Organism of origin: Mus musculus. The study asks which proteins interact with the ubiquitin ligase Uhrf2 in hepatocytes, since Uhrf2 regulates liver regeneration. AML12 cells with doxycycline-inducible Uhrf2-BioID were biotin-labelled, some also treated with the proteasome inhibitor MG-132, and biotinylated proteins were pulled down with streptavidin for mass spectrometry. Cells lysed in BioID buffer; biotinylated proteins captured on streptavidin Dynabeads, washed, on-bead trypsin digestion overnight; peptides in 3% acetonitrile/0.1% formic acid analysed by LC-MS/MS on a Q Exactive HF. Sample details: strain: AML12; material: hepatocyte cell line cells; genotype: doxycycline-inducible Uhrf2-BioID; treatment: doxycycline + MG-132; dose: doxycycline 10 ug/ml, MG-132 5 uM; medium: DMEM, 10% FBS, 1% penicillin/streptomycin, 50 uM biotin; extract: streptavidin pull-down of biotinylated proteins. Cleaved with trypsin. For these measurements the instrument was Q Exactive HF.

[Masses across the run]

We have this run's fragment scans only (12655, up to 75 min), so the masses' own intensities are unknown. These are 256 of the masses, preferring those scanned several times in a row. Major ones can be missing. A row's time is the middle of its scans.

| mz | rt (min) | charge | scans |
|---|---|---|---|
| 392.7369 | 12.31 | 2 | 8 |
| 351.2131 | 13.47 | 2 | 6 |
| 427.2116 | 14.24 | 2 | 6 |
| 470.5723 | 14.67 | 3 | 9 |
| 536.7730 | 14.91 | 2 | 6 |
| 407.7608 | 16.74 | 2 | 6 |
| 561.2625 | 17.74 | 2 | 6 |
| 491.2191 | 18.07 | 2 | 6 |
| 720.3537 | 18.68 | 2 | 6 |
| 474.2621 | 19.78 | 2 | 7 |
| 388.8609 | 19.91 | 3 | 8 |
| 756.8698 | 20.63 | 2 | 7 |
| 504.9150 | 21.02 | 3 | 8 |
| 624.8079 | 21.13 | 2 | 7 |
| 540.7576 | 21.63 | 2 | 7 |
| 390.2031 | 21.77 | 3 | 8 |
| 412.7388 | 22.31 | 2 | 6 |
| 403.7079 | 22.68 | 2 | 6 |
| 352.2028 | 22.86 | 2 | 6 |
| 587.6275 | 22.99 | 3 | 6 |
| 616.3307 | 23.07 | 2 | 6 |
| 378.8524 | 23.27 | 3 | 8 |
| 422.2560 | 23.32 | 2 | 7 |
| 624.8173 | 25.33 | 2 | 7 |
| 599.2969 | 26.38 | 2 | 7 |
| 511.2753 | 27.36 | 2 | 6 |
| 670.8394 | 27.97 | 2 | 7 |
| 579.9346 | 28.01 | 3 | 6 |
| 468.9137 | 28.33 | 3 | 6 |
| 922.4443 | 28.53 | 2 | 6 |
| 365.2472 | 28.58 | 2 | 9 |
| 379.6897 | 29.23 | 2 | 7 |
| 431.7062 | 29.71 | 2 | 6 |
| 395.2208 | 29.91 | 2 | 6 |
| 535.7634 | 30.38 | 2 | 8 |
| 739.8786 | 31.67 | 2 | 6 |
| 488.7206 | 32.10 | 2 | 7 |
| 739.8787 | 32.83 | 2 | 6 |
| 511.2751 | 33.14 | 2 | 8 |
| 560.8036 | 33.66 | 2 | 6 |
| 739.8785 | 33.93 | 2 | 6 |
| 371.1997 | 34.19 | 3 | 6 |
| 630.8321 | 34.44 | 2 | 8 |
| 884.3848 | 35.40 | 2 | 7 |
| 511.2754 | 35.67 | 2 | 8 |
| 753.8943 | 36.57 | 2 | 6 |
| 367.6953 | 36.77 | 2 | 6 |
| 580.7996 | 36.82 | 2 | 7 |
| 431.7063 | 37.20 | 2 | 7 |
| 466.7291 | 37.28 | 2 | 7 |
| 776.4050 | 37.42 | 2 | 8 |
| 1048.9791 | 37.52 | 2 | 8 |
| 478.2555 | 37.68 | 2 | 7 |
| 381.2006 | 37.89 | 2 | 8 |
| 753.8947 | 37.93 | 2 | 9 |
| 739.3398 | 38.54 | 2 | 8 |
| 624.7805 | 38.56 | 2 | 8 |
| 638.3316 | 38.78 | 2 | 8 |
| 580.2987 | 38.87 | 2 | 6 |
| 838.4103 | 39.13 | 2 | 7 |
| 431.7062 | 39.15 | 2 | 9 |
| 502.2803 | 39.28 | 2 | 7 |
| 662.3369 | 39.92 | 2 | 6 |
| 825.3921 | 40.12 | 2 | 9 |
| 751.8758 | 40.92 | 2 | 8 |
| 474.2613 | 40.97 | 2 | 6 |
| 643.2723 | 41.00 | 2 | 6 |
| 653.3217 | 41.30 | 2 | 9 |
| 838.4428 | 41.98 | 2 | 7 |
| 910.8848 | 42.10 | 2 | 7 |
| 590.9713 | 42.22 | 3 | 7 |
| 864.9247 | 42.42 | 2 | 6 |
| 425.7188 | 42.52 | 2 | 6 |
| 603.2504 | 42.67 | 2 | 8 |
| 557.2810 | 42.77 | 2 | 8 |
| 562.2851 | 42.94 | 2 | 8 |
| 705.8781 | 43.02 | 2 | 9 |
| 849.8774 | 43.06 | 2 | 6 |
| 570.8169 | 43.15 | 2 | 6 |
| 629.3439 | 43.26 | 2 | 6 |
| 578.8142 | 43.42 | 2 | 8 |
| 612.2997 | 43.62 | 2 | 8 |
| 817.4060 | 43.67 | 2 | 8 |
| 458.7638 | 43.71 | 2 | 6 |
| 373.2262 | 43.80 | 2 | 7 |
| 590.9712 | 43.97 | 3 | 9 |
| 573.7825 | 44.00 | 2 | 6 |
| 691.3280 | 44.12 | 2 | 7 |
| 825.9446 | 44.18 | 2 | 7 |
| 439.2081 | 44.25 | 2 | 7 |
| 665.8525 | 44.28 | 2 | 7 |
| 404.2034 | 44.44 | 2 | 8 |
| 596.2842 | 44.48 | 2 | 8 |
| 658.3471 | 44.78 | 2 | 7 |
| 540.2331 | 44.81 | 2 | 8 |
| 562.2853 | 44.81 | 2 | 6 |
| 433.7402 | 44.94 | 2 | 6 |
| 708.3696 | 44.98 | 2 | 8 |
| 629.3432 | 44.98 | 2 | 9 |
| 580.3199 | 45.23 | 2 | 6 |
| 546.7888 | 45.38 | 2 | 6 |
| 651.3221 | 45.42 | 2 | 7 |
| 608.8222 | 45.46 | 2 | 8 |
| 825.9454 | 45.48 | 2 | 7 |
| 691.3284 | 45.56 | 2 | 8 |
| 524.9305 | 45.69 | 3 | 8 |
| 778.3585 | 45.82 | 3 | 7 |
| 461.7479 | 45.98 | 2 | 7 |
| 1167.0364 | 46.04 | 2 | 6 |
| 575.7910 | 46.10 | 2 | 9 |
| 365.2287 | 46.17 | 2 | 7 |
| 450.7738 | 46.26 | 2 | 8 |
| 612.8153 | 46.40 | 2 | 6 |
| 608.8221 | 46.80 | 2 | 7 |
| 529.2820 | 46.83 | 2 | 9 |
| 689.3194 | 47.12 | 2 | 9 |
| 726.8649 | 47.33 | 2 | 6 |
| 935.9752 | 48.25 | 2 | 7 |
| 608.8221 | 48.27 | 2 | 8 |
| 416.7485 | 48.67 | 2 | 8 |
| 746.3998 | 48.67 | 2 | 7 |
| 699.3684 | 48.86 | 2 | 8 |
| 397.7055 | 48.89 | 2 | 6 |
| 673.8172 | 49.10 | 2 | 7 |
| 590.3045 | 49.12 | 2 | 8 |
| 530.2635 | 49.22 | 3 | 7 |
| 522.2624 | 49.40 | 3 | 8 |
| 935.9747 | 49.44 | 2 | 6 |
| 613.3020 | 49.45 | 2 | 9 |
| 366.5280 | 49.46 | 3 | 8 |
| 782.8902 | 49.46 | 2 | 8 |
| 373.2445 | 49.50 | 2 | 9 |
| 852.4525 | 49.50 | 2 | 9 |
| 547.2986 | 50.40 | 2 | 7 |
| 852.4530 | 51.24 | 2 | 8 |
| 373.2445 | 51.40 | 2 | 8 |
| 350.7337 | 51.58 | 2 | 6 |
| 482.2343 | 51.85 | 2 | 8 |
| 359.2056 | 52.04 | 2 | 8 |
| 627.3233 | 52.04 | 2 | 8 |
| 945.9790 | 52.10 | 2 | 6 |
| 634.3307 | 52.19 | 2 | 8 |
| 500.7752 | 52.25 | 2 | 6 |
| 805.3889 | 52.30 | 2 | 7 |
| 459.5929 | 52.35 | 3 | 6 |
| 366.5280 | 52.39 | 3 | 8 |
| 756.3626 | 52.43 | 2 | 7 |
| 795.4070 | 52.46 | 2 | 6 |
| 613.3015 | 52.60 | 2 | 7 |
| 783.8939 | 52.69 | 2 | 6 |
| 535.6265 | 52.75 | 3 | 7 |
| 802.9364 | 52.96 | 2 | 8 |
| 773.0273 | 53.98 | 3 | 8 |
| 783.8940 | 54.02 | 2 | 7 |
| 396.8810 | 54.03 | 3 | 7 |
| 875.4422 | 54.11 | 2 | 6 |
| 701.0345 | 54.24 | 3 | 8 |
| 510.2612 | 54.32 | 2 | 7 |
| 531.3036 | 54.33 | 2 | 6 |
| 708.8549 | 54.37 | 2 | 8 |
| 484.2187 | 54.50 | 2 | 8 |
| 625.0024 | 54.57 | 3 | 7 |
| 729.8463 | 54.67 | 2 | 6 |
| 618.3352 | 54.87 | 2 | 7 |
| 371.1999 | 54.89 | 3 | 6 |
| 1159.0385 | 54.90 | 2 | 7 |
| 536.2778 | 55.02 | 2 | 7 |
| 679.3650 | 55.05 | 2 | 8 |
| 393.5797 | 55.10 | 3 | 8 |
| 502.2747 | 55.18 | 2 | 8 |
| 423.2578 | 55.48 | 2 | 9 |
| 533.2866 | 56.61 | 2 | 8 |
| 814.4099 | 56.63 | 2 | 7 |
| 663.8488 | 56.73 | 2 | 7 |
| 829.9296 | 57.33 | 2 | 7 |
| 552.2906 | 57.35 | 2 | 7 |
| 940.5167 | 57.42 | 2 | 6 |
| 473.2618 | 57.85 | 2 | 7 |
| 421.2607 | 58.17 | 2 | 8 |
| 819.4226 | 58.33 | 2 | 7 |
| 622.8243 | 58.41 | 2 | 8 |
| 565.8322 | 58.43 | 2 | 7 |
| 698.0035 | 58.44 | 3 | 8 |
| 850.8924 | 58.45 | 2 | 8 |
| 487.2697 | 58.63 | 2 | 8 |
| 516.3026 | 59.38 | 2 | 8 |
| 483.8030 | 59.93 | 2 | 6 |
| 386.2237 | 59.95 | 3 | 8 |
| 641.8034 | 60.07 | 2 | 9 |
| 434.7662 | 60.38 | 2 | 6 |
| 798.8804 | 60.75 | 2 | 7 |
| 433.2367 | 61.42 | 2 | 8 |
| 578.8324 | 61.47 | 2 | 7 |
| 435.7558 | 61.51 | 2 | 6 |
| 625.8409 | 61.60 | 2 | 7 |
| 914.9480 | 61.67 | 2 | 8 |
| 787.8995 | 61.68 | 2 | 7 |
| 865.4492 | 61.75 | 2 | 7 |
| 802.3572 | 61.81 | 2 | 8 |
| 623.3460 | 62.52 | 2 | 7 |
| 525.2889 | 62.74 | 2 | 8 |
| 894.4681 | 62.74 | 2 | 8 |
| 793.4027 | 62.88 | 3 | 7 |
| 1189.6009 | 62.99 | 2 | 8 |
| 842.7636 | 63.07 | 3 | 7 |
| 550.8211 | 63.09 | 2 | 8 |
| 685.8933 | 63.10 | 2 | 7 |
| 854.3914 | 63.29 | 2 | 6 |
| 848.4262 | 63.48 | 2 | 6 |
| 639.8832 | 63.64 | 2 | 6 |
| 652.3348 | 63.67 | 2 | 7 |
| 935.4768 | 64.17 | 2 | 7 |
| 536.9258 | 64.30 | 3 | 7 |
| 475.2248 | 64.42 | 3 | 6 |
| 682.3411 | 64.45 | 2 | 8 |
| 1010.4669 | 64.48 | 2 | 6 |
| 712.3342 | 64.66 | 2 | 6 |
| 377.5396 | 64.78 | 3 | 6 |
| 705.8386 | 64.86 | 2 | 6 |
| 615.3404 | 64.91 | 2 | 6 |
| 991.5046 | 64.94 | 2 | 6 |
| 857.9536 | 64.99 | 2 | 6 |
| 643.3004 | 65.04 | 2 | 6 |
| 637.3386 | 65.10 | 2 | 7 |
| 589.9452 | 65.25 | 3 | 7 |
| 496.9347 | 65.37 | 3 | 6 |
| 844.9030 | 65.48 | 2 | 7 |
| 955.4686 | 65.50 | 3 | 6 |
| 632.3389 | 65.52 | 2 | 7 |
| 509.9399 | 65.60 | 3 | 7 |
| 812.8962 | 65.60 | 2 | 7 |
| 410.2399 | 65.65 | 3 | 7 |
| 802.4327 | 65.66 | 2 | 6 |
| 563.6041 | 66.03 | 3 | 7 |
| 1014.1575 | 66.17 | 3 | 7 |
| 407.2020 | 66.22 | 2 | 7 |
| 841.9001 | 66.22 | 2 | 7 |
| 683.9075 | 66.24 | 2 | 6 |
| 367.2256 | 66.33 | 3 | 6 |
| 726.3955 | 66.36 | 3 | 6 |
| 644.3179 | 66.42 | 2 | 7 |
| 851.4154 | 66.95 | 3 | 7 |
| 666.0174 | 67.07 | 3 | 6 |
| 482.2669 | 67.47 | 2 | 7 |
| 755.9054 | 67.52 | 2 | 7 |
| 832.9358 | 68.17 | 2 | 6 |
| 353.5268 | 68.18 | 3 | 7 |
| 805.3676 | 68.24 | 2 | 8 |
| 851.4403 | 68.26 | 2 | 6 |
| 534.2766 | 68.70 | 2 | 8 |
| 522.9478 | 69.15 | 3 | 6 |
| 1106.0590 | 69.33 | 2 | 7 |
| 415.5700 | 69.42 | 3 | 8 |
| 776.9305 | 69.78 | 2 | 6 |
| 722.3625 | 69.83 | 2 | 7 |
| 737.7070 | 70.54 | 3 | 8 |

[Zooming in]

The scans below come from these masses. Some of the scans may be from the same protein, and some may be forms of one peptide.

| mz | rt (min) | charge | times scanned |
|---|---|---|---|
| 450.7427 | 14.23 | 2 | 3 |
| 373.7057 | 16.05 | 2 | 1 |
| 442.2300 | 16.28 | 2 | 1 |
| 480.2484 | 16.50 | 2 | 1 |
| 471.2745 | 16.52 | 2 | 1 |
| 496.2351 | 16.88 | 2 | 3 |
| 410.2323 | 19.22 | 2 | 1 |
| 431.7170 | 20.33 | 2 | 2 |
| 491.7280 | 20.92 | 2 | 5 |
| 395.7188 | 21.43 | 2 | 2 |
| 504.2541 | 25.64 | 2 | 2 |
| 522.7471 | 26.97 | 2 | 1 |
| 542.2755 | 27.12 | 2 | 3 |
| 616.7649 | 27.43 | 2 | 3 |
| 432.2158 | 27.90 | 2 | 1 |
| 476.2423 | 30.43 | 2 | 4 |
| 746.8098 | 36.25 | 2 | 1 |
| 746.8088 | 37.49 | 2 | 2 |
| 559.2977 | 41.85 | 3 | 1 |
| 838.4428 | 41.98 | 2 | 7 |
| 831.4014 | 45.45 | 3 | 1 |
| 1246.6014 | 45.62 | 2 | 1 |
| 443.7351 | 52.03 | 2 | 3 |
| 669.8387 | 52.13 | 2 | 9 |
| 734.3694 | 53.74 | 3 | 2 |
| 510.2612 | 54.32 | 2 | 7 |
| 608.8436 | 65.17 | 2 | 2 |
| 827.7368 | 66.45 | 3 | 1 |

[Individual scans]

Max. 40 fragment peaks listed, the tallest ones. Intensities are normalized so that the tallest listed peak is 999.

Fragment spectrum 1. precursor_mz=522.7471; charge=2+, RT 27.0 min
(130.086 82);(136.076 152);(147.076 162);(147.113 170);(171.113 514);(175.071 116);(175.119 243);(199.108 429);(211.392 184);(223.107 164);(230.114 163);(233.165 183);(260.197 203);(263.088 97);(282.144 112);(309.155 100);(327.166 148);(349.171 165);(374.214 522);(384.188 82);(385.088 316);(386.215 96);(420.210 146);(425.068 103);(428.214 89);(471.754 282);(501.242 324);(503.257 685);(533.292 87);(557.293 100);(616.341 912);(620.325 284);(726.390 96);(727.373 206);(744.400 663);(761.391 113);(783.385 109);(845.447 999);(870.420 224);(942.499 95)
Peak identities:
147.113	y1
349.171	y3
420.210	y4
533.292	y5
620.325	y6
783.385	y7
870.420	y8
175.071	b2
130.086	y1-NH3
147.076	a2
136.076	immonium Y
Proposed peptide: SSSYSLASDK
ID confidence: 99%
Source protein: Protein TASOR 2 (Tasor2, Q5DTT3)
Probably co-isolated: TPTQLEGAAR, charge 2, m/z 522.28; its peaks: y1 175.119, b2 199.108, y4 374.214, b4 428.214, y5 503.257, y6 616.341, y7 744.400, y8 845.447, y9 942.499

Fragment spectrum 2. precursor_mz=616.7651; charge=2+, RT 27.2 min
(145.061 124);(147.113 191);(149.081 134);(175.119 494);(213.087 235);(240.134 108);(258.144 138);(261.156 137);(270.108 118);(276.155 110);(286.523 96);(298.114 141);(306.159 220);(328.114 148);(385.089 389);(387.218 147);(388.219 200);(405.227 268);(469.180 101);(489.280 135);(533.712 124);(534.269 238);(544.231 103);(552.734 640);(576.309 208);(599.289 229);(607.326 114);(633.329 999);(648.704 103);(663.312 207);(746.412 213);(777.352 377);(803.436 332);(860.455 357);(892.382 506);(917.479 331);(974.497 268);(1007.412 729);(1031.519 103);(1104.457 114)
Peak identities:
175.119	y1
306.159	y2
405.227	y3
534.269	y4
663.312	y5
777.352	y6
892.382	y7
1007.412	y8
1104.457	y9
552.734	y9++
387.218	y3-H2O
270.108	GPD internal
328.114	PDD internal
Proposed peptide: AGPDDNEEVMR
ID confidence: 99%
Source protein: General transcription factor IIE subunit 1 (Gtf2e1, Q9D0D5)

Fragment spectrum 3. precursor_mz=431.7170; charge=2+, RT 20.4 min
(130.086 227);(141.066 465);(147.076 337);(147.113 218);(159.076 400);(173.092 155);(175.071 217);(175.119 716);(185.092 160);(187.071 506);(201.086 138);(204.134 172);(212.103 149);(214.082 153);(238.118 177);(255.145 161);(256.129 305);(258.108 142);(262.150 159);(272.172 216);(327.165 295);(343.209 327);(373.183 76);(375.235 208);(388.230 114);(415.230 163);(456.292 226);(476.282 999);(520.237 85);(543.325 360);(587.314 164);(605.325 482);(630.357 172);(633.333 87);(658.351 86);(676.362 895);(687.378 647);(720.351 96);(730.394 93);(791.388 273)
Peak identities:
175.119	y1
262.150	y2
375.235	y3
476.282	y4
605.325	y5
676.362	y6
791.388	y7
187.071	b2
258.108	b3
587.314	y5-H2O
658.351	y6-H2O
159.076	a2
173.092	AE-CO internal
201.086	AE internal
Proposed peptide: ADAETLSR
ID confidence: 99%
Source protein: Protein TASOR 2 (Tasor2, Q5DTT3)

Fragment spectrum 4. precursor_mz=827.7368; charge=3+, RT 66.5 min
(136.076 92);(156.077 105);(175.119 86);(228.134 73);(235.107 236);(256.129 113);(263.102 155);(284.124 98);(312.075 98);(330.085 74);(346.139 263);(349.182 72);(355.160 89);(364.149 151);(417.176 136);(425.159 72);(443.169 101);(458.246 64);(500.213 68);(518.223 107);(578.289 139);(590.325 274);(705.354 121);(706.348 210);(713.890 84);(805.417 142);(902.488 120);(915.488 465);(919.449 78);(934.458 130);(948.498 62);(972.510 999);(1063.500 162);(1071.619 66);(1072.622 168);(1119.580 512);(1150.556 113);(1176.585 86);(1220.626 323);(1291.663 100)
Peak identities:
175.119	y1
349.182	y3
578.289	y5
706.348	y6
805.417	y7
934.458	y8
1063.500	y9
1176.585	y10
919.449	b9
136.076	immonium Y
Proposed peptide: VSPASSVQYPMSALEEVQTQSSR
ID confidence: 90%
Source protein: Protein TASOR 2 (Tasor2, Q5DTT3)
Probably co-isolated: DFTATFGPLDSLNTR, charge 2, m/z 827.91; its peaks: b2 263.102, b3 364.149, y5 590.325, y6 705.354, y8 915.488, y9 972.510, y10 1119.580, y11 1220.626, y12 1291.663

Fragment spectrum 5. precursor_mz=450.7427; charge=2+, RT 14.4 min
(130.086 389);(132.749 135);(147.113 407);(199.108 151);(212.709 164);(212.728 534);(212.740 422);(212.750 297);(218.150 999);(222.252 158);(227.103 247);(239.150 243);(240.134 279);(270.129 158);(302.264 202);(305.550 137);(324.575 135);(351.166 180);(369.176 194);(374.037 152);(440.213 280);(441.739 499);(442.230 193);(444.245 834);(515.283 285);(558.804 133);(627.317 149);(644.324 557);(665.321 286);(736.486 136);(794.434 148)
Peak identities:
147.113	y1
218.150	y2
444.245	y4
515.283	y5
644.324	y6
130.086	y1-NH3
239.150	b2-H2O
240.134	b2-NH3
369.176	b3-NH3
440.213	b4-NH3
665.321	b6-H2O
441.739	p-H2O++
442.230	p-NH3++
199.108	PE-CO internal
227.103	PE internal
Proposed peptide: QKEAPEAK
ID confidence: 99%
Source protein: Nucleolin (Ncl, P09405)

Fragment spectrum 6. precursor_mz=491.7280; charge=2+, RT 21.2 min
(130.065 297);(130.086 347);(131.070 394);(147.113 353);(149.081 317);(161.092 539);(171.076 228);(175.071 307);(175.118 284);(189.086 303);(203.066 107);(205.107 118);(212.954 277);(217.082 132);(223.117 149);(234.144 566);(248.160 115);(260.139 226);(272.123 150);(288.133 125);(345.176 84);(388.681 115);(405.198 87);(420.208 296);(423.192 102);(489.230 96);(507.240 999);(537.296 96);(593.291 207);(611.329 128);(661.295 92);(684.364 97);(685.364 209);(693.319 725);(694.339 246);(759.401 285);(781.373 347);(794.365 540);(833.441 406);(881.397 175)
Peak identities:
147.113	y1
234.144	y2
420.208	y4
507.240	y5
693.319	y6
794.365	y7
881.397	y8
189.086	b2
130.086	y1-NH3
345.176	y3-H2O
489.230	y5-H2O
388.681	y7-H2O++
171.076	b2-H2O
272.123	b3-H2O
161.092	a2
217.082	ES internal
260.139	TW-CO internal
288.133	TW internal
Proposed peptide: TSTWSGESK
ID confidence: 99%
Source protein: Nucleolin (Ncl, P09405)

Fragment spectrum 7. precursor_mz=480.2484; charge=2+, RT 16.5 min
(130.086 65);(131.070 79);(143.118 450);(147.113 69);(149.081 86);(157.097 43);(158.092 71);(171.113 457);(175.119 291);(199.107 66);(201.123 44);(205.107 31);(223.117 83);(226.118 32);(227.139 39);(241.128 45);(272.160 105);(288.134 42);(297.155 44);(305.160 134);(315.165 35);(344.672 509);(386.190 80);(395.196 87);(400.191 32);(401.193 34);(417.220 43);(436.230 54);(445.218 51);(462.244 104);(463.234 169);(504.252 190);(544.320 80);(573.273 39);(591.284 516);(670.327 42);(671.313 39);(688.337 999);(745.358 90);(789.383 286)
Peak identities:
175.119	y1
417.220	y3
504.252	y4
591.284	y5
688.337	y6
344.672	y6++
789.383	y7
395.196	y7++
171.113	b2
272.160	b3
158.092	y1-NH3
400.191	y3-NH3
573.273	y5-H2O
670.327	y6-H2O
671.313	y6-NH3
386.190	y7-H2O++
143.118	a2
199.107	TP internal
201.123	VT internal
Proposed peptide: AVTPSSNQR
ID confidence: 99%
Source protein: Protein TASOR 2 (Tasor2, Q5DTT3)

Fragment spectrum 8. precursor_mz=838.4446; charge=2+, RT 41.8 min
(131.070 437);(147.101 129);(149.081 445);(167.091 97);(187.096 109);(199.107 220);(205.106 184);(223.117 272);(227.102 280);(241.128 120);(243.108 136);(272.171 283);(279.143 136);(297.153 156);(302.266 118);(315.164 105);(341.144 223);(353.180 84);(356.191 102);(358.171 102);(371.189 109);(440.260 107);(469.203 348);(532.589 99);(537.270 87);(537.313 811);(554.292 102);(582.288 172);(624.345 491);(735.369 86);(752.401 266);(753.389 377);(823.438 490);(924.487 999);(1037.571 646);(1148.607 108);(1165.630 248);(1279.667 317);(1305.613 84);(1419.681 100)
Peak identities:
272.171	y2
440.260	y4
537.313	y5
624.345	y6
823.438	y8
1037.571	y10
1165.630	y11
1279.667	y12
753.389	y14++
1148.607	y11-NH3
735.369	b7-NH3
199.107	PE-CO internal
227.102	PE internal
243.108	NQ internal
341.144	PEN internal
353.180	SPPA internal
356.191	NQL internal
469.203	PENQ internal
582.288	PENQL internal
Proposed peptide: VAPENQLTAQSPPAPR
ID confidence: 99%
Source protein: Protein ELYS (Ahctf1, Q8CJF7)

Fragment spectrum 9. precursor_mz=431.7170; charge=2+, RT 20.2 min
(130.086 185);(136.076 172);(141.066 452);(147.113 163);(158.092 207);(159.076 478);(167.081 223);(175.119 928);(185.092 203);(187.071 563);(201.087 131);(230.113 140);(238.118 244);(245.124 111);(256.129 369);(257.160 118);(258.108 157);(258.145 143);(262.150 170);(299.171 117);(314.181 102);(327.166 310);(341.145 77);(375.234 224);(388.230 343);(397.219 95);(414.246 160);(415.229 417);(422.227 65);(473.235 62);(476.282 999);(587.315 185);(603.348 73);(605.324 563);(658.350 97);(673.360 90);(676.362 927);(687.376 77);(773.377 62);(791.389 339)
The same precursor as scan 3 and at about the same time. Shared peaks include scan 3's b3, y1, y2, y3, y4, y5, y6 and y7.
Peak identities:
175.119	y1
262.150	y2
375.234	y3
476.282	y4
605.324	y5
676.362	y6
791.389	y7
187.071	b2
258.108	b3
158.092	y1-NH3
245.124	y2-NH3
587.315	y5-H2O
658.350	y6-H2O
773.377	y7-H2O
159.076	a2
230.113	a3
201.087	AE internal
Proposed peptide: ADAETLSR
ID confidence: 99%
Source protein: Protein TASOR 2 (Tasor2, Q5DTT3)

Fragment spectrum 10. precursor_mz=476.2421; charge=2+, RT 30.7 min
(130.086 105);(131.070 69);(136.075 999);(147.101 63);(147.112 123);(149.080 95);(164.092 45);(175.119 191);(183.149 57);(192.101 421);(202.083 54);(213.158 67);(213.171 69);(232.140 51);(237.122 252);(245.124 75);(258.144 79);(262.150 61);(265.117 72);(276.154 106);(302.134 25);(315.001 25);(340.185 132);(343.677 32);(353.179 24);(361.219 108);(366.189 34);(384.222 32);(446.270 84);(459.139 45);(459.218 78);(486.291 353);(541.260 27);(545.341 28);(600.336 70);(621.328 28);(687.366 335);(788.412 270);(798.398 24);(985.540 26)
Peak identities:
147.112	y1
276.154	y2
486.291	y4
600.336	y5
687.366	y6
788.412	y7
265.117	b2
130.086	y1-NH3
258.144	y2-H2O
237.122	a2
202.083	SN internal
340.185	PLE internal
136.075	immonium Y
Proposed peptide: YTSNPLEK
ID confidence: 99%
Source protein: Protein TASOR 2 (Tasor2, Q5DTT3)

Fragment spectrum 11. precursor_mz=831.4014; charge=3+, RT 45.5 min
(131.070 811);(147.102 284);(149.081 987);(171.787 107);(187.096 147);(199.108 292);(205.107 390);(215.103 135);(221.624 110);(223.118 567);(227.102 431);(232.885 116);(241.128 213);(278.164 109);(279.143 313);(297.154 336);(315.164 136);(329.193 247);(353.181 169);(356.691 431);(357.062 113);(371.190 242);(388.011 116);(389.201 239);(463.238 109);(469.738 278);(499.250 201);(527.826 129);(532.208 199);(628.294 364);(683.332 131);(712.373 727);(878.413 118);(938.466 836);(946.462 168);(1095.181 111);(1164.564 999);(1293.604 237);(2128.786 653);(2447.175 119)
Peak identities:
329.193	y3
712.373	y7
356.691	y7++
938.466	y9
469.738	y9++
1164.564	y11
1293.604	y12
215.103	b2
683.332	b7-H2O
297.154	VSQ-H2O internal
315.164	VSQ internal
499.250	PSSGAV internal
Proposed peptide: DVSQGTLPSSGAVEPEPEPQGTPGR
ID confidence: 90%
Source protein: Protein ELYS (Ahctf1, Q8CJF7)

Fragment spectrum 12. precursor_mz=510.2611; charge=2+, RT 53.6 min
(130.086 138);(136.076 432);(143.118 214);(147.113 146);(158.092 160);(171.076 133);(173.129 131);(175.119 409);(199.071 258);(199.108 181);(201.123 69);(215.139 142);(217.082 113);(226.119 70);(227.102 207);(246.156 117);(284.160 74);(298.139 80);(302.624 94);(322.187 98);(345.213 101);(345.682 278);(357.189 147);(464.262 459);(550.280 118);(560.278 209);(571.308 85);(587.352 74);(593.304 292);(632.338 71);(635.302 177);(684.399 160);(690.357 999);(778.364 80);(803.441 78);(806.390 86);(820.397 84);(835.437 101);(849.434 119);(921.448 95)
Peak identities:
175.119	y1
322.187	y2
464.262	y4
593.304	y5
690.357	y6
345.682	y6++
803.441	y7
217.082	b2
158.092	y1-NH3
199.071	b2-H2O
173.129	SL-CO internal
199.108	PE-CO internal
201.123	SL internal
227.102	PE internal
298.139	PEA internal
Proposed peptide: ESLPEAAFR
ID confidence: 99%
Source protein: Protein TASOR 2 (Tasor2, Q5DTT3)

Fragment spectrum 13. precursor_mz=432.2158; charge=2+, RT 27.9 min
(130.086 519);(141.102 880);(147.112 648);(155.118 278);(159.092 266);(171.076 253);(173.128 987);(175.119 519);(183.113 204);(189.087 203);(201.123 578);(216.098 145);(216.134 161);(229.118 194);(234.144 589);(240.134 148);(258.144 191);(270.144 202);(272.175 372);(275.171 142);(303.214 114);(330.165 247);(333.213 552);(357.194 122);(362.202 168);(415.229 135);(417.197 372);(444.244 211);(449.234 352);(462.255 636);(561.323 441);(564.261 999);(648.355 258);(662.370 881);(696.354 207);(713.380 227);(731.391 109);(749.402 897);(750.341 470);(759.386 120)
Peak identities:
147.112	y1
275.171	y2
362.202	y3
449.234	y4
564.261	y5
750.341	y6
130.086	y1-NH3
258.144	y2-NH3
272.175	a2
159.092	immonium W
Proposed peptide: LWDSSQK
ID confidence: 95%
Source protein: Nucleus accumbens-associated protein 1 (Nacc1, Q7TSZ8) (or a close relative)
Probably co-isolated: LSTVEVSK, charge 2, m/z 431.75; its peaks: b2 201.123, y2 234.144, y3 333.213, y4 462.255, y5 561.323, y6 662.370, y7 749.402

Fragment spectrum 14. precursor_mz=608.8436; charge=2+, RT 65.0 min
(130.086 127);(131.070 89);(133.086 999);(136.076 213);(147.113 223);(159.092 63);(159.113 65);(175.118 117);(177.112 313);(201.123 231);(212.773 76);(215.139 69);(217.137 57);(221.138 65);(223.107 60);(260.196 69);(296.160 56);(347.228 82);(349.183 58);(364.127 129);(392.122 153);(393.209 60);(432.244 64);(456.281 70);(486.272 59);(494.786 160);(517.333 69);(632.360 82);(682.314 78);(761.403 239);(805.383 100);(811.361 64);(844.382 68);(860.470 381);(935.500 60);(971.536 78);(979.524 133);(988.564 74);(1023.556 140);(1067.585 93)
Peak identities:
147.113	y1
260.196	y2
347.228	y3
517.333	y5
632.360	y6
761.403	y7
860.470	y8
988.564	y9
494.786	y9++
456.281	b4
130.086	y1-NH3
971.536	y9-NH3
486.272	y9-NH3++
201.123	a2
Proposed peptide: DLKVEDGISLK
ID confidence: 99%
Source protein: Protein TASOR 2 (Tasor2, Q5DTT3)

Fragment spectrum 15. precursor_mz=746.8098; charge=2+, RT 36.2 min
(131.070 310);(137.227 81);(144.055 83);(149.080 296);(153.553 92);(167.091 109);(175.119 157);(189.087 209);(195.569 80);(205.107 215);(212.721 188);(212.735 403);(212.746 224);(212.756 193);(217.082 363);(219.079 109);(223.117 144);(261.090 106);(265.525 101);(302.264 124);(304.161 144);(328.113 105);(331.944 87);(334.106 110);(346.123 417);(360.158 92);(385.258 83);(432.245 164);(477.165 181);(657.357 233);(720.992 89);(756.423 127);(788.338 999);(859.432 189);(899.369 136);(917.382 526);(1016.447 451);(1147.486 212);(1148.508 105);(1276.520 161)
Peak identities:
175.119	y1
304.161	y2
788.338	y6
917.382	y7
1016.447	y8
1147.486	y9
1276.520	y10
217.082	b2
346.123	b3
477.165	b4
899.369	y7-H2O
328.113	b3-H2O
189.087	a2
261.090	EM internal
360.158	EMV internal
Proposed peptide: SEEMVEPEEEER
ID confidence: 99%
Source protein: Protein TASOR 2 (Tasor2, Q5DTT3)

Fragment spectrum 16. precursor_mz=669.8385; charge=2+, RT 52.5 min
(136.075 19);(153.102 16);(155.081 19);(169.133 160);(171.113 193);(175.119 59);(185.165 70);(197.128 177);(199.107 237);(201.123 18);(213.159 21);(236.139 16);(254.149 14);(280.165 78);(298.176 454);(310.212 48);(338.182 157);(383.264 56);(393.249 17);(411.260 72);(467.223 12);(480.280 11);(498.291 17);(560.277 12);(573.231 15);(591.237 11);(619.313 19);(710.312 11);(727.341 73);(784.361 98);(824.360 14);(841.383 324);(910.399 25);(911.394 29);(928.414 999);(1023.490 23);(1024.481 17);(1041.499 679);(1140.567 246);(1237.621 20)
Peak identities: no assignments
Proposed peptide: no peptide assigned

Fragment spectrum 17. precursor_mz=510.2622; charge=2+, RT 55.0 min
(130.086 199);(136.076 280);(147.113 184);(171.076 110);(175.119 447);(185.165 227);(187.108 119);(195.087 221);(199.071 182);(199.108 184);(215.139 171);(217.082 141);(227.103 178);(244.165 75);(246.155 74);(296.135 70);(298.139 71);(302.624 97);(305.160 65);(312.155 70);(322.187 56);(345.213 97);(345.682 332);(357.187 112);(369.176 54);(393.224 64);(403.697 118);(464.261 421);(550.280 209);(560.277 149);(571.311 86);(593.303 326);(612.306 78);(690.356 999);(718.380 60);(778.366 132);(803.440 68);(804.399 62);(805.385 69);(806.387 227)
The same precursor as scan 12. Recurring here: that scan's b2, y1, y2, y4, y5, y6, y6++ and y7.
Peak identities:
175.119	y1
322.187	y2
393.224	y3
464.261	y4
593.303	y5
690.356	y6
345.682	y6++
803.440	y7
217.082	b2
305.160	y2-NH3
199.071	b2-H2O
312.155	b3-H2O
199.108	PE-CO internal
227.103	PE internal
298.139	PEA internal
369.176	PEAA internal
Proposed peptide: ESLPEAAFR
ID confidence: 99%
Source protein: Protein TASOR 2 (Tasor2, Q5DTT3)

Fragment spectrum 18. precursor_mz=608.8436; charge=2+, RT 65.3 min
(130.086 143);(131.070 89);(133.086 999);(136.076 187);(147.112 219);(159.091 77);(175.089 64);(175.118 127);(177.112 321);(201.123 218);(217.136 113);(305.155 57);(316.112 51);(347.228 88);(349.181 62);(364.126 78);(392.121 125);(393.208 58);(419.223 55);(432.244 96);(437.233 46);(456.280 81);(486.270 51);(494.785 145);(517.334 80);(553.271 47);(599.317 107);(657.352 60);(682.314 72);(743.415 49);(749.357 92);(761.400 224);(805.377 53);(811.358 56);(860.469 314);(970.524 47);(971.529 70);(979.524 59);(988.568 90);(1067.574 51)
The same precursor as scan 14 and at about the same time. Shared peaks include that scan's b4, y1, y3, y5, y7, y8, y9 and y9++.
Peak identities:
147.112	y1
347.228	y3
517.334	y5
761.400	y7
860.469	y8
988.568	y9
494.785	y9++
456.280	b4
130.086	y1-NH3
971.529	y9-NH3
486.270	y9-NH3++
201.123	a2
Proposed peptide: DLKVEDGISLK
ID confidence: 99%
Source protein: Protein TASOR 2 (Tasor2, Q5DTT3)

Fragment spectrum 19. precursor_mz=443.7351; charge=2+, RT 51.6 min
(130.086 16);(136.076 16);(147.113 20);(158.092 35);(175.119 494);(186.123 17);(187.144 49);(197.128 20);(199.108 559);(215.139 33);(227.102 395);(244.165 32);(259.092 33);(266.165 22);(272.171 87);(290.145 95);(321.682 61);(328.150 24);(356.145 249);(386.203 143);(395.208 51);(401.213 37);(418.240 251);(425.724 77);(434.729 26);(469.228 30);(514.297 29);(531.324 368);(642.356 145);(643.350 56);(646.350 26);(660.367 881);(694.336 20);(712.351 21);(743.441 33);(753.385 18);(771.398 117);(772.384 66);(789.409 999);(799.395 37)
Peak identities: no assignments
Proposed peptide: unidentified

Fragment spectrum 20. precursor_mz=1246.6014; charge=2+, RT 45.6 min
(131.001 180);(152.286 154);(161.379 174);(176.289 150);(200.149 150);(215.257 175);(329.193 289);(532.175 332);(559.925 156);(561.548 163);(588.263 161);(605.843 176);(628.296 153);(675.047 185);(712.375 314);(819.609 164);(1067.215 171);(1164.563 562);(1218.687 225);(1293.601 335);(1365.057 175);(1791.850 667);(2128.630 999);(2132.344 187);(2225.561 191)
Same neutral mass as scan 11, in a different charge state and at about the same time. Shared peaks include that scan's y3, y7, y11 and y12.
Peak identities:
329.193	y3
712.375	y7
1164.563	y11
1293.601	y12
1791.850	y18
588.263	b6
Proposed peptide: DVSQGTLPSSGAVEPEPEPQGTPGR
ID confidence: 90%
Source protein: Protein ELYS (Ahctf1, Q8CJF7)

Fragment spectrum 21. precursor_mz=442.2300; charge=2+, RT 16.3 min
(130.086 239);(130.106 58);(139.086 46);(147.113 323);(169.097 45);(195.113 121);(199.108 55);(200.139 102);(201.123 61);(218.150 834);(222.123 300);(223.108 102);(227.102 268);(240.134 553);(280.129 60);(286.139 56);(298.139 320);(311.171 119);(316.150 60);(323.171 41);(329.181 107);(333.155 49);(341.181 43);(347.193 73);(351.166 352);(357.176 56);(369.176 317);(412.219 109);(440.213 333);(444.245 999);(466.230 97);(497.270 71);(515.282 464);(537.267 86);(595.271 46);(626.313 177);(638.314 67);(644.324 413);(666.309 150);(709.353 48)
Against scan 5, the neutral mass is about 17.03 Da lighter. Shared peaks include scan 5's y1, y2, y4, y5 and y6.
Peak identities:
147.113	y1
218.150	y2
347.193	y3
444.245	y4
515.282	y5
644.324	y6
240.134	b2
369.176	b3
440.213	b4
537.267	b5
666.309	b6
130.086	y1-NH3
200.139	y2-H2O
201.123	y2-NH3
329.181	y3-H2O
497.270	y5-H2O
626.313	y6-H2O
222.123	b2-H2O
223.108	b2-NH3
351.166	b3-H2O
341.181	a3
412.219	a4
638.314	a6
169.097	AP internal
199.108	PE-CO internal
227.102	PE internal
280.129	EAP-H2O internal
298.139	EAP internal
Proposed peptide: (pyro)-QKEAPEAK
ID confidence: 99%
Source protein: Nucleolin (Ncl, P09405)

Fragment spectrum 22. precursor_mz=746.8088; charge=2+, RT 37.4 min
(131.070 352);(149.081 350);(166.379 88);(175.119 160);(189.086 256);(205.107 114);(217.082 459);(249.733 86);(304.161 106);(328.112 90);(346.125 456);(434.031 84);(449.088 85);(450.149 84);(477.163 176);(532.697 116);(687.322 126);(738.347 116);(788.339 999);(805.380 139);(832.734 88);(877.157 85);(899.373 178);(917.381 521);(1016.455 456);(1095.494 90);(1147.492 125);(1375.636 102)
Same precursor as scan 15. The peaks in common include scan 15's b3, b4, y1, y2, y6, y7, y8 and y9.
Peak identities:
175.119	y1
304.161	y2
788.339	y6
917.381	y7
1016.455	y8
1147.492	y9
217.082	b2
346.125	b3
477.163	b4
899.373	y7-H2O
328.112	b3-H2O
189.086	a2
Proposed peptide: SEEMVEPEEEER
ID confidence: 99%
Source protein: Protein TASOR 2 (Tasor2, Q5DTT3)

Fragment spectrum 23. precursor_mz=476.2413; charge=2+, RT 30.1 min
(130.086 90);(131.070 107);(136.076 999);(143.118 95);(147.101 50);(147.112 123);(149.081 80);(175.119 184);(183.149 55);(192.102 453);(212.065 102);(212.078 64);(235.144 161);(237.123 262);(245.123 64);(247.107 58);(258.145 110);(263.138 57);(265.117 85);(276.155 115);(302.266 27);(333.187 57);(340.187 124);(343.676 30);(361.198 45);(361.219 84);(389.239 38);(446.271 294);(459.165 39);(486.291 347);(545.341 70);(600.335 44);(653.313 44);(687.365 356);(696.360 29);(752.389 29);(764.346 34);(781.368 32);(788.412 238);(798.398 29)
Same precursor as scan 10. Shared peaks include that scan's b2, y1, y2, y4, y5, y6 and y7.
Peak identities:
147.112	y1
276.155	y2
389.239	y3
486.291	y4
600.335	y5
687.365	y6
788.412	y7
265.117	b2
130.086	y1-NH3
258.145	y2-H2O
247.107	b2-H2O
237.123	a2
340.187	PLE internal
136.076	immonium Y
Proposed peptide: YTSNPLEK
ID confidence: 99%
Source protein: Protein TASOR 2 (Tasor2, Q5DTT3)

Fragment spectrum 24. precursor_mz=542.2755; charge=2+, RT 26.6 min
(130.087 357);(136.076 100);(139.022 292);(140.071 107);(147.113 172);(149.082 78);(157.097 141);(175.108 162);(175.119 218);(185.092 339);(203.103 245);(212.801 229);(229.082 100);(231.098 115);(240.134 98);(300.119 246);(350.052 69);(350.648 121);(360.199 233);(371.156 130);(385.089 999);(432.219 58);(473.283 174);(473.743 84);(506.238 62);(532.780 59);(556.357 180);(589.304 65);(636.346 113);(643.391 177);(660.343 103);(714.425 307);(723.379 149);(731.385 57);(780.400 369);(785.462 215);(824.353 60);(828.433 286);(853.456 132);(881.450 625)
Peak identities:
175.119	y1
360.199	y3
473.283	y4
636.346	y5
723.379	y6
780.400	y7
881.450	y8
203.103	b2
432.219	y8-H2O++
185.092	b2-H2O
175.108	a2
136.076	immonium Y
Proposed peptide: TTTGSYIANR
ID confidence: 99%
Source protein: Proteasome subunit beta type-6 (Psmb6, Q60692)

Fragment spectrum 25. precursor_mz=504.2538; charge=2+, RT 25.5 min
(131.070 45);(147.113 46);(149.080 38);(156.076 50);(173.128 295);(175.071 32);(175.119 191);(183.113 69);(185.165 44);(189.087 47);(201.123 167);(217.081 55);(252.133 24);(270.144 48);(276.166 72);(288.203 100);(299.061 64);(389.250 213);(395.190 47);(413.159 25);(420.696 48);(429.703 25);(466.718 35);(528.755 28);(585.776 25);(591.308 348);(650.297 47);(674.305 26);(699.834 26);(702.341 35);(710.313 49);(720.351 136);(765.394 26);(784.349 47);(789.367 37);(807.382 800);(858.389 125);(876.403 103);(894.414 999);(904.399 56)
Peak identities:
175.119	y1
276.166	y2
389.250	y3
591.308	y5
720.351	y6
807.382	y7
894.414	y8
201.123	b2
702.341	y6-H2O
789.367	y7-H2O
395.190	y7-H2O++
876.403	y8-H2O
183.113	b2-H2O
270.144	b3-H2O
173.128	a2
175.071	SS internal
189.087	SE-CO internal
217.081	SE internal
Proposed peptide: ISSESDLTR
ID confidence: 99%
Source protein: Protein TASOR 2 (Tasor2, Q5DTT3)

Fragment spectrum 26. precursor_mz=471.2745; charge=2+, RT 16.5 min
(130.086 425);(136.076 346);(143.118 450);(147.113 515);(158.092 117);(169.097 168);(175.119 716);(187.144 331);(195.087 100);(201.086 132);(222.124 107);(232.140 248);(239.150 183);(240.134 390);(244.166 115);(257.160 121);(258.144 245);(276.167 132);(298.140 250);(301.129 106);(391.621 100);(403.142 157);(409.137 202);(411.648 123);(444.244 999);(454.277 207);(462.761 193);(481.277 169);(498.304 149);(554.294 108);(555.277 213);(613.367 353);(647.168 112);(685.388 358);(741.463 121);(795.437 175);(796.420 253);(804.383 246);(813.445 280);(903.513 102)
Peak identities:
147.113	y1
444.244	y4
685.388	y6
813.445	y7
257.160	b2
498.304	b4
795.437	b7
130.086	y1-NH3
258.144	y2-H2O
554.294	y5-H2O
555.277	y5-NH3
796.420	y7-NH3
239.150	b2-H2O
240.134	b2-NH3
481.277	b4-NH3
462.761	p-NH3++
169.097	PA internal
201.086	AE internal
298.140	PAE internal
Proposed peptide: KQLQPAEK
ID confidence: 99%
Source protein: Protein TASOR 2 (Tasor2, Q5DTT3)

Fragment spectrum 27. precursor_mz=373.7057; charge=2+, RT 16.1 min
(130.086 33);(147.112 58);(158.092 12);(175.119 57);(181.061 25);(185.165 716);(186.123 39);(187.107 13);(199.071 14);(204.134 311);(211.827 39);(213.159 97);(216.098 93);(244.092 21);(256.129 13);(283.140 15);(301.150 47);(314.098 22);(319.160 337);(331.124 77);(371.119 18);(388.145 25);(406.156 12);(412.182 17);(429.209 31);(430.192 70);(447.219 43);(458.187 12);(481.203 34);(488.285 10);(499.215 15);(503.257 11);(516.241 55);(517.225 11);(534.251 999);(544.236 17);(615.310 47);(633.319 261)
Peak identities:
147.112	y1
204.134	y2
319.160	y3
447.219	y4
534.251	y5
633.319	y6
213.159	b2
130.086	y1-NH3
186.123	y2-H2O
187.107	y2-NH3
301.150	y3-H2O
429.209	y4-H2O
430.192	y4-NH3
516.241	y5-H2O
517.225	y5-NH3
615.310	y6-H2O
185.165	a2
216.098	SQ internal
244.092	QD internal
331.124	SQD internal
388.145	SQDG internal
Proposed peptide: LVSQDGK
ID confidence: 99%
Source protein: Nucleolin (Ncl, P09405)

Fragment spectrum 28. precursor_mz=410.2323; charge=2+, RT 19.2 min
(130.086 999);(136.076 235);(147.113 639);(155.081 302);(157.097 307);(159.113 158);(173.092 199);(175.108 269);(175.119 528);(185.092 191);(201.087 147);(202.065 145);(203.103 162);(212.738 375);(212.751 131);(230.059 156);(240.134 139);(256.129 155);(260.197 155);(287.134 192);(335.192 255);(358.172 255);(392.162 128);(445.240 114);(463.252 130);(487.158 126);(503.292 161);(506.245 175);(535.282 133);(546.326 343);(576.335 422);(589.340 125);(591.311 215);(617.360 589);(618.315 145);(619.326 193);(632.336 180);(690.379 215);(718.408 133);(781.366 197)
Peak identities:
147.113	y1
260.197	y2
546.326	y5
617.360	y6
718.408	y7
203.103	b2
130.086	y1-NH3
185.092	b2-H2O
256.129	b3-H2O
175.108	a2
287.134	ASQ internal
358.172	ASQA internal
Proposed peptide: TTASQALK
ID confidence: 98%
Source protein: Cyclin-dependent kinase 7 (Cdk7, Q03147)

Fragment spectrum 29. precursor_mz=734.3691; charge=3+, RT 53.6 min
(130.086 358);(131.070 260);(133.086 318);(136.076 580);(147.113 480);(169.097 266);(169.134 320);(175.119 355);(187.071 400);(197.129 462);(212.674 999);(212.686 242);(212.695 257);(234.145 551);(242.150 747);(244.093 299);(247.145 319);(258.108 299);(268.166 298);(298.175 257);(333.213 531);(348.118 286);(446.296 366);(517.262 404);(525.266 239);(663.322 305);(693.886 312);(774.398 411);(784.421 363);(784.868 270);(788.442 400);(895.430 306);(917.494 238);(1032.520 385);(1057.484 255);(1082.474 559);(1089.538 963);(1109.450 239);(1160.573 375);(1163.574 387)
Peak identities:
147.113	y1
234.145	y2
333.213	y3
446.296	y4
788.442	y8
917.494	y9
1032.520	y10
1089.538	y11
1160.573	y12
517.262	b5
784.421	b8
130.086	y1-NH3
242.150	VAA internal
244.093	AGD internal
258.108	AGE internal
268.166	PVA internal
298.175	TPV internal
525.266	PVAAGE internal
Proposed peptide: SKEATPVAAGEAGDEDGAVIVSK
ID confidence: 99%
Source protein: Protein ELYS (Ahctf1, Q8CJF7)

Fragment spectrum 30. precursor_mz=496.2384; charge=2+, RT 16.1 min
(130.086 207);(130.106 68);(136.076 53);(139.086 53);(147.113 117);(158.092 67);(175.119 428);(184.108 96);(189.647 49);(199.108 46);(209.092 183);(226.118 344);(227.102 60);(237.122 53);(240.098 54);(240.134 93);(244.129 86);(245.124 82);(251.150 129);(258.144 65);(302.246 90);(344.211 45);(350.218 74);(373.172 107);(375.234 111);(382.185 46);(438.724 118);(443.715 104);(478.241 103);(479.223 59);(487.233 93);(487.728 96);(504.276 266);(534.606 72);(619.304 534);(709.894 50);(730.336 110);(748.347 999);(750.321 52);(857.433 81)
Peak identities:
175.119	y1
375.234	y3
504.276	y4
619.304	y5
748.347	y6
438.724	y7++
244.129	b2
373.172	b3
158.092	y1-NH3
730.336	y6-H2O
226.118	b2-H2O
227.102	b2-NH3
487.233	p-H2O++
487.728	p-NH3++
240.134	KE-H2O internal
258.144	KE internal
Proposed peptide: DKEDEVTR
ID confidence: 99%
Source protein: Lysine-specific demethylase 5A (Kdm5a, Q3UXZ9)

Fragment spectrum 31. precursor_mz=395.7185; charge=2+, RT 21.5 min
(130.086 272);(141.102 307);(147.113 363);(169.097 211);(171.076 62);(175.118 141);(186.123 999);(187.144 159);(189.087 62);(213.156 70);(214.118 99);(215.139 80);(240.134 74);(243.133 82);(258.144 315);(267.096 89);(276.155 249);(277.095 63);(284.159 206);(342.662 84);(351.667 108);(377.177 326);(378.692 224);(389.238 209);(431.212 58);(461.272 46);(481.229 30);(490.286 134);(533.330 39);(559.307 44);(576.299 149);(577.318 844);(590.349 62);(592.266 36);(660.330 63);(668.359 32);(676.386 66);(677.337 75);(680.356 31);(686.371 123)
Peak identities:
147.113	y1
276.155	y2
389.238	y3
490.286	y4
577.318	y5
676.386	y6
214.118	b2
130.086	y1-NH3
258.144	y2-H2O
559.307	y5-H2O
186.123	a2
171.076	ST-H2O internal
187.144	TL-CO internal
189.087	ST internal
215.139	TL internal
243.133	LE internal
431.212	STLE internal
Proposed peptide: NVSTLEK
ID confidence: 99%
Source protein: Protein ELYS (Ahctf1, Q8CJF7)

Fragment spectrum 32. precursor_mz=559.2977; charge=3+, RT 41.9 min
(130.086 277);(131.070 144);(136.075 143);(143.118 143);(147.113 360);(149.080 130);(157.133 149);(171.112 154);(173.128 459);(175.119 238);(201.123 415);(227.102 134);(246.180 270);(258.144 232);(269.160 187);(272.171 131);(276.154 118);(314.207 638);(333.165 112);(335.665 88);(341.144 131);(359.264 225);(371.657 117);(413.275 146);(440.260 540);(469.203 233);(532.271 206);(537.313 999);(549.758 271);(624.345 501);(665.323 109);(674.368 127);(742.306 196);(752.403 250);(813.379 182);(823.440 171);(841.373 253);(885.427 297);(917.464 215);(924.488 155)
The same neutral mass as scan 8, at another charge and at about the same time. The peaks in common include scan 8's y2, y4, y5, y6 and y8.
Peak identities:
175.119	y1
272.171	y2
440.260	y4
537.313	y5
269.160	y5++
624.345	y6
823.440	y8
171.112	b2
143.118	a2
341.144	PEN internal
469.203	PENQ internal
Proposed peptide: VAPENQLTAQSPPAPR
ID confidence: 99%
Source protein: Protein ELYS (Ahctf1, Q8CJF7)

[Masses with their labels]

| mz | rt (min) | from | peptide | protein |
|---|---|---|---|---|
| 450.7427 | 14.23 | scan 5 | QKEAPEAK | Ncl |
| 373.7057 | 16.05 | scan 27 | LVSQDGK | Ncl |
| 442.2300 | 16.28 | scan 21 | (pyro)-QKEAPEAK | Ncl |
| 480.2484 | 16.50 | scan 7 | AVTPSSNQR | Tasor2 |
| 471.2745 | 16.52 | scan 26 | KQLQPAEK | Tasor2 |
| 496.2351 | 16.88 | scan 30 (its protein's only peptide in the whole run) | DKEDEVTR | Kdm5a (rests on one peptide) |
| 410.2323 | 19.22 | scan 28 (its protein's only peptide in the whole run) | TTASQALK | Cdk7 (rests on one peptide) |
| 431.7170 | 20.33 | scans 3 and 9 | ADAETLSR | Tasor2 |
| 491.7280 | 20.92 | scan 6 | TSTWSGESK | Ncl |
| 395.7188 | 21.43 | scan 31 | NVSTLEK | Ahctf1 |
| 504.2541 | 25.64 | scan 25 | ISSESDLTR | Tasor2 |
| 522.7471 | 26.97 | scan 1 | SSSYSLASDK | Tasor2 |
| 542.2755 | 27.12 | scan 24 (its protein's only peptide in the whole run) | TTTGSYIANR | Psmb6 (rests on one peptide) |
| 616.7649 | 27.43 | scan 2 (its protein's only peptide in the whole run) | AGPDDNEEVMR | Gtf2e1 (rests on one peptide) |
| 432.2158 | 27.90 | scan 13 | LWDSSQK | Nacc1 (or a close relative) |
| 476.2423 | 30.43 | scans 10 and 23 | YTSNPLEK | Tasor2 |
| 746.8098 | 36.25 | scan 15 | SEEMVEPEEEER | Tasor2 |
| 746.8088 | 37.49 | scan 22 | SEEMVEPEEEER | Tasor2 |
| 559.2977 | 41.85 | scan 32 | VAPENQLTAQSPPAPR | Ahctf1 |
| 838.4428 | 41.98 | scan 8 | VAPENQLTAQSPPAPR | Ahctf1 |
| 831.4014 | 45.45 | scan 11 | DVSQGTLPSSGAVEPEPEPQGTPGR | Ahctf1 |
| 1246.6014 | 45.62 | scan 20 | DVSQGTLPSSGAVEPEPEPQGTPGR | Ahctf1 |
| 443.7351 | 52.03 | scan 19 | no label | - |
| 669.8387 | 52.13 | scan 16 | no label | - |
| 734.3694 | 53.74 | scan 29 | SKEATPVAAGEAGDEDGAVIVSK | Ahctf1 |
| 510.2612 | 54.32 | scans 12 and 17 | ESLPEAAFR | Tasor2 |
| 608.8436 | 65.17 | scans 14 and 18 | DLKVEDGISLK | Tasor2 |
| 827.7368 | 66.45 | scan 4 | VSPASSVQYPMSALEEVQTQSSR | Tasor2 |

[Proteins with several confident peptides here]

- Scans 1, 3, 4, 7, 9, 10, 12, 14, 15, 17, 18, 22, 23, 25 and 26: 10 peptides of Protein TASOR 2 (Tasor2, Q5DTT3). These scans cover residues 66-74, 166-176, 335-343, 473-480, 600-608, 754-761, 1081-1103, 1161-1170, 1313-1324 and 1766-1773 of its 2382 residues.
- Scans 5, 6, 21 and 27: 3 peptides of Nucleolin (Ncl, P09405). These scans cover residues 289-296, 423-429 and 479-487 of its 707 residues.
- Scans 8, 11, 20, 29, 31 and 32: 4 peptides of Protein ELYS (Ahctf1, Q8CJF7). These scans cover residues 1677-1699, 1782-1797, 1803-1827 and 2000-2006 of its 2243 residues.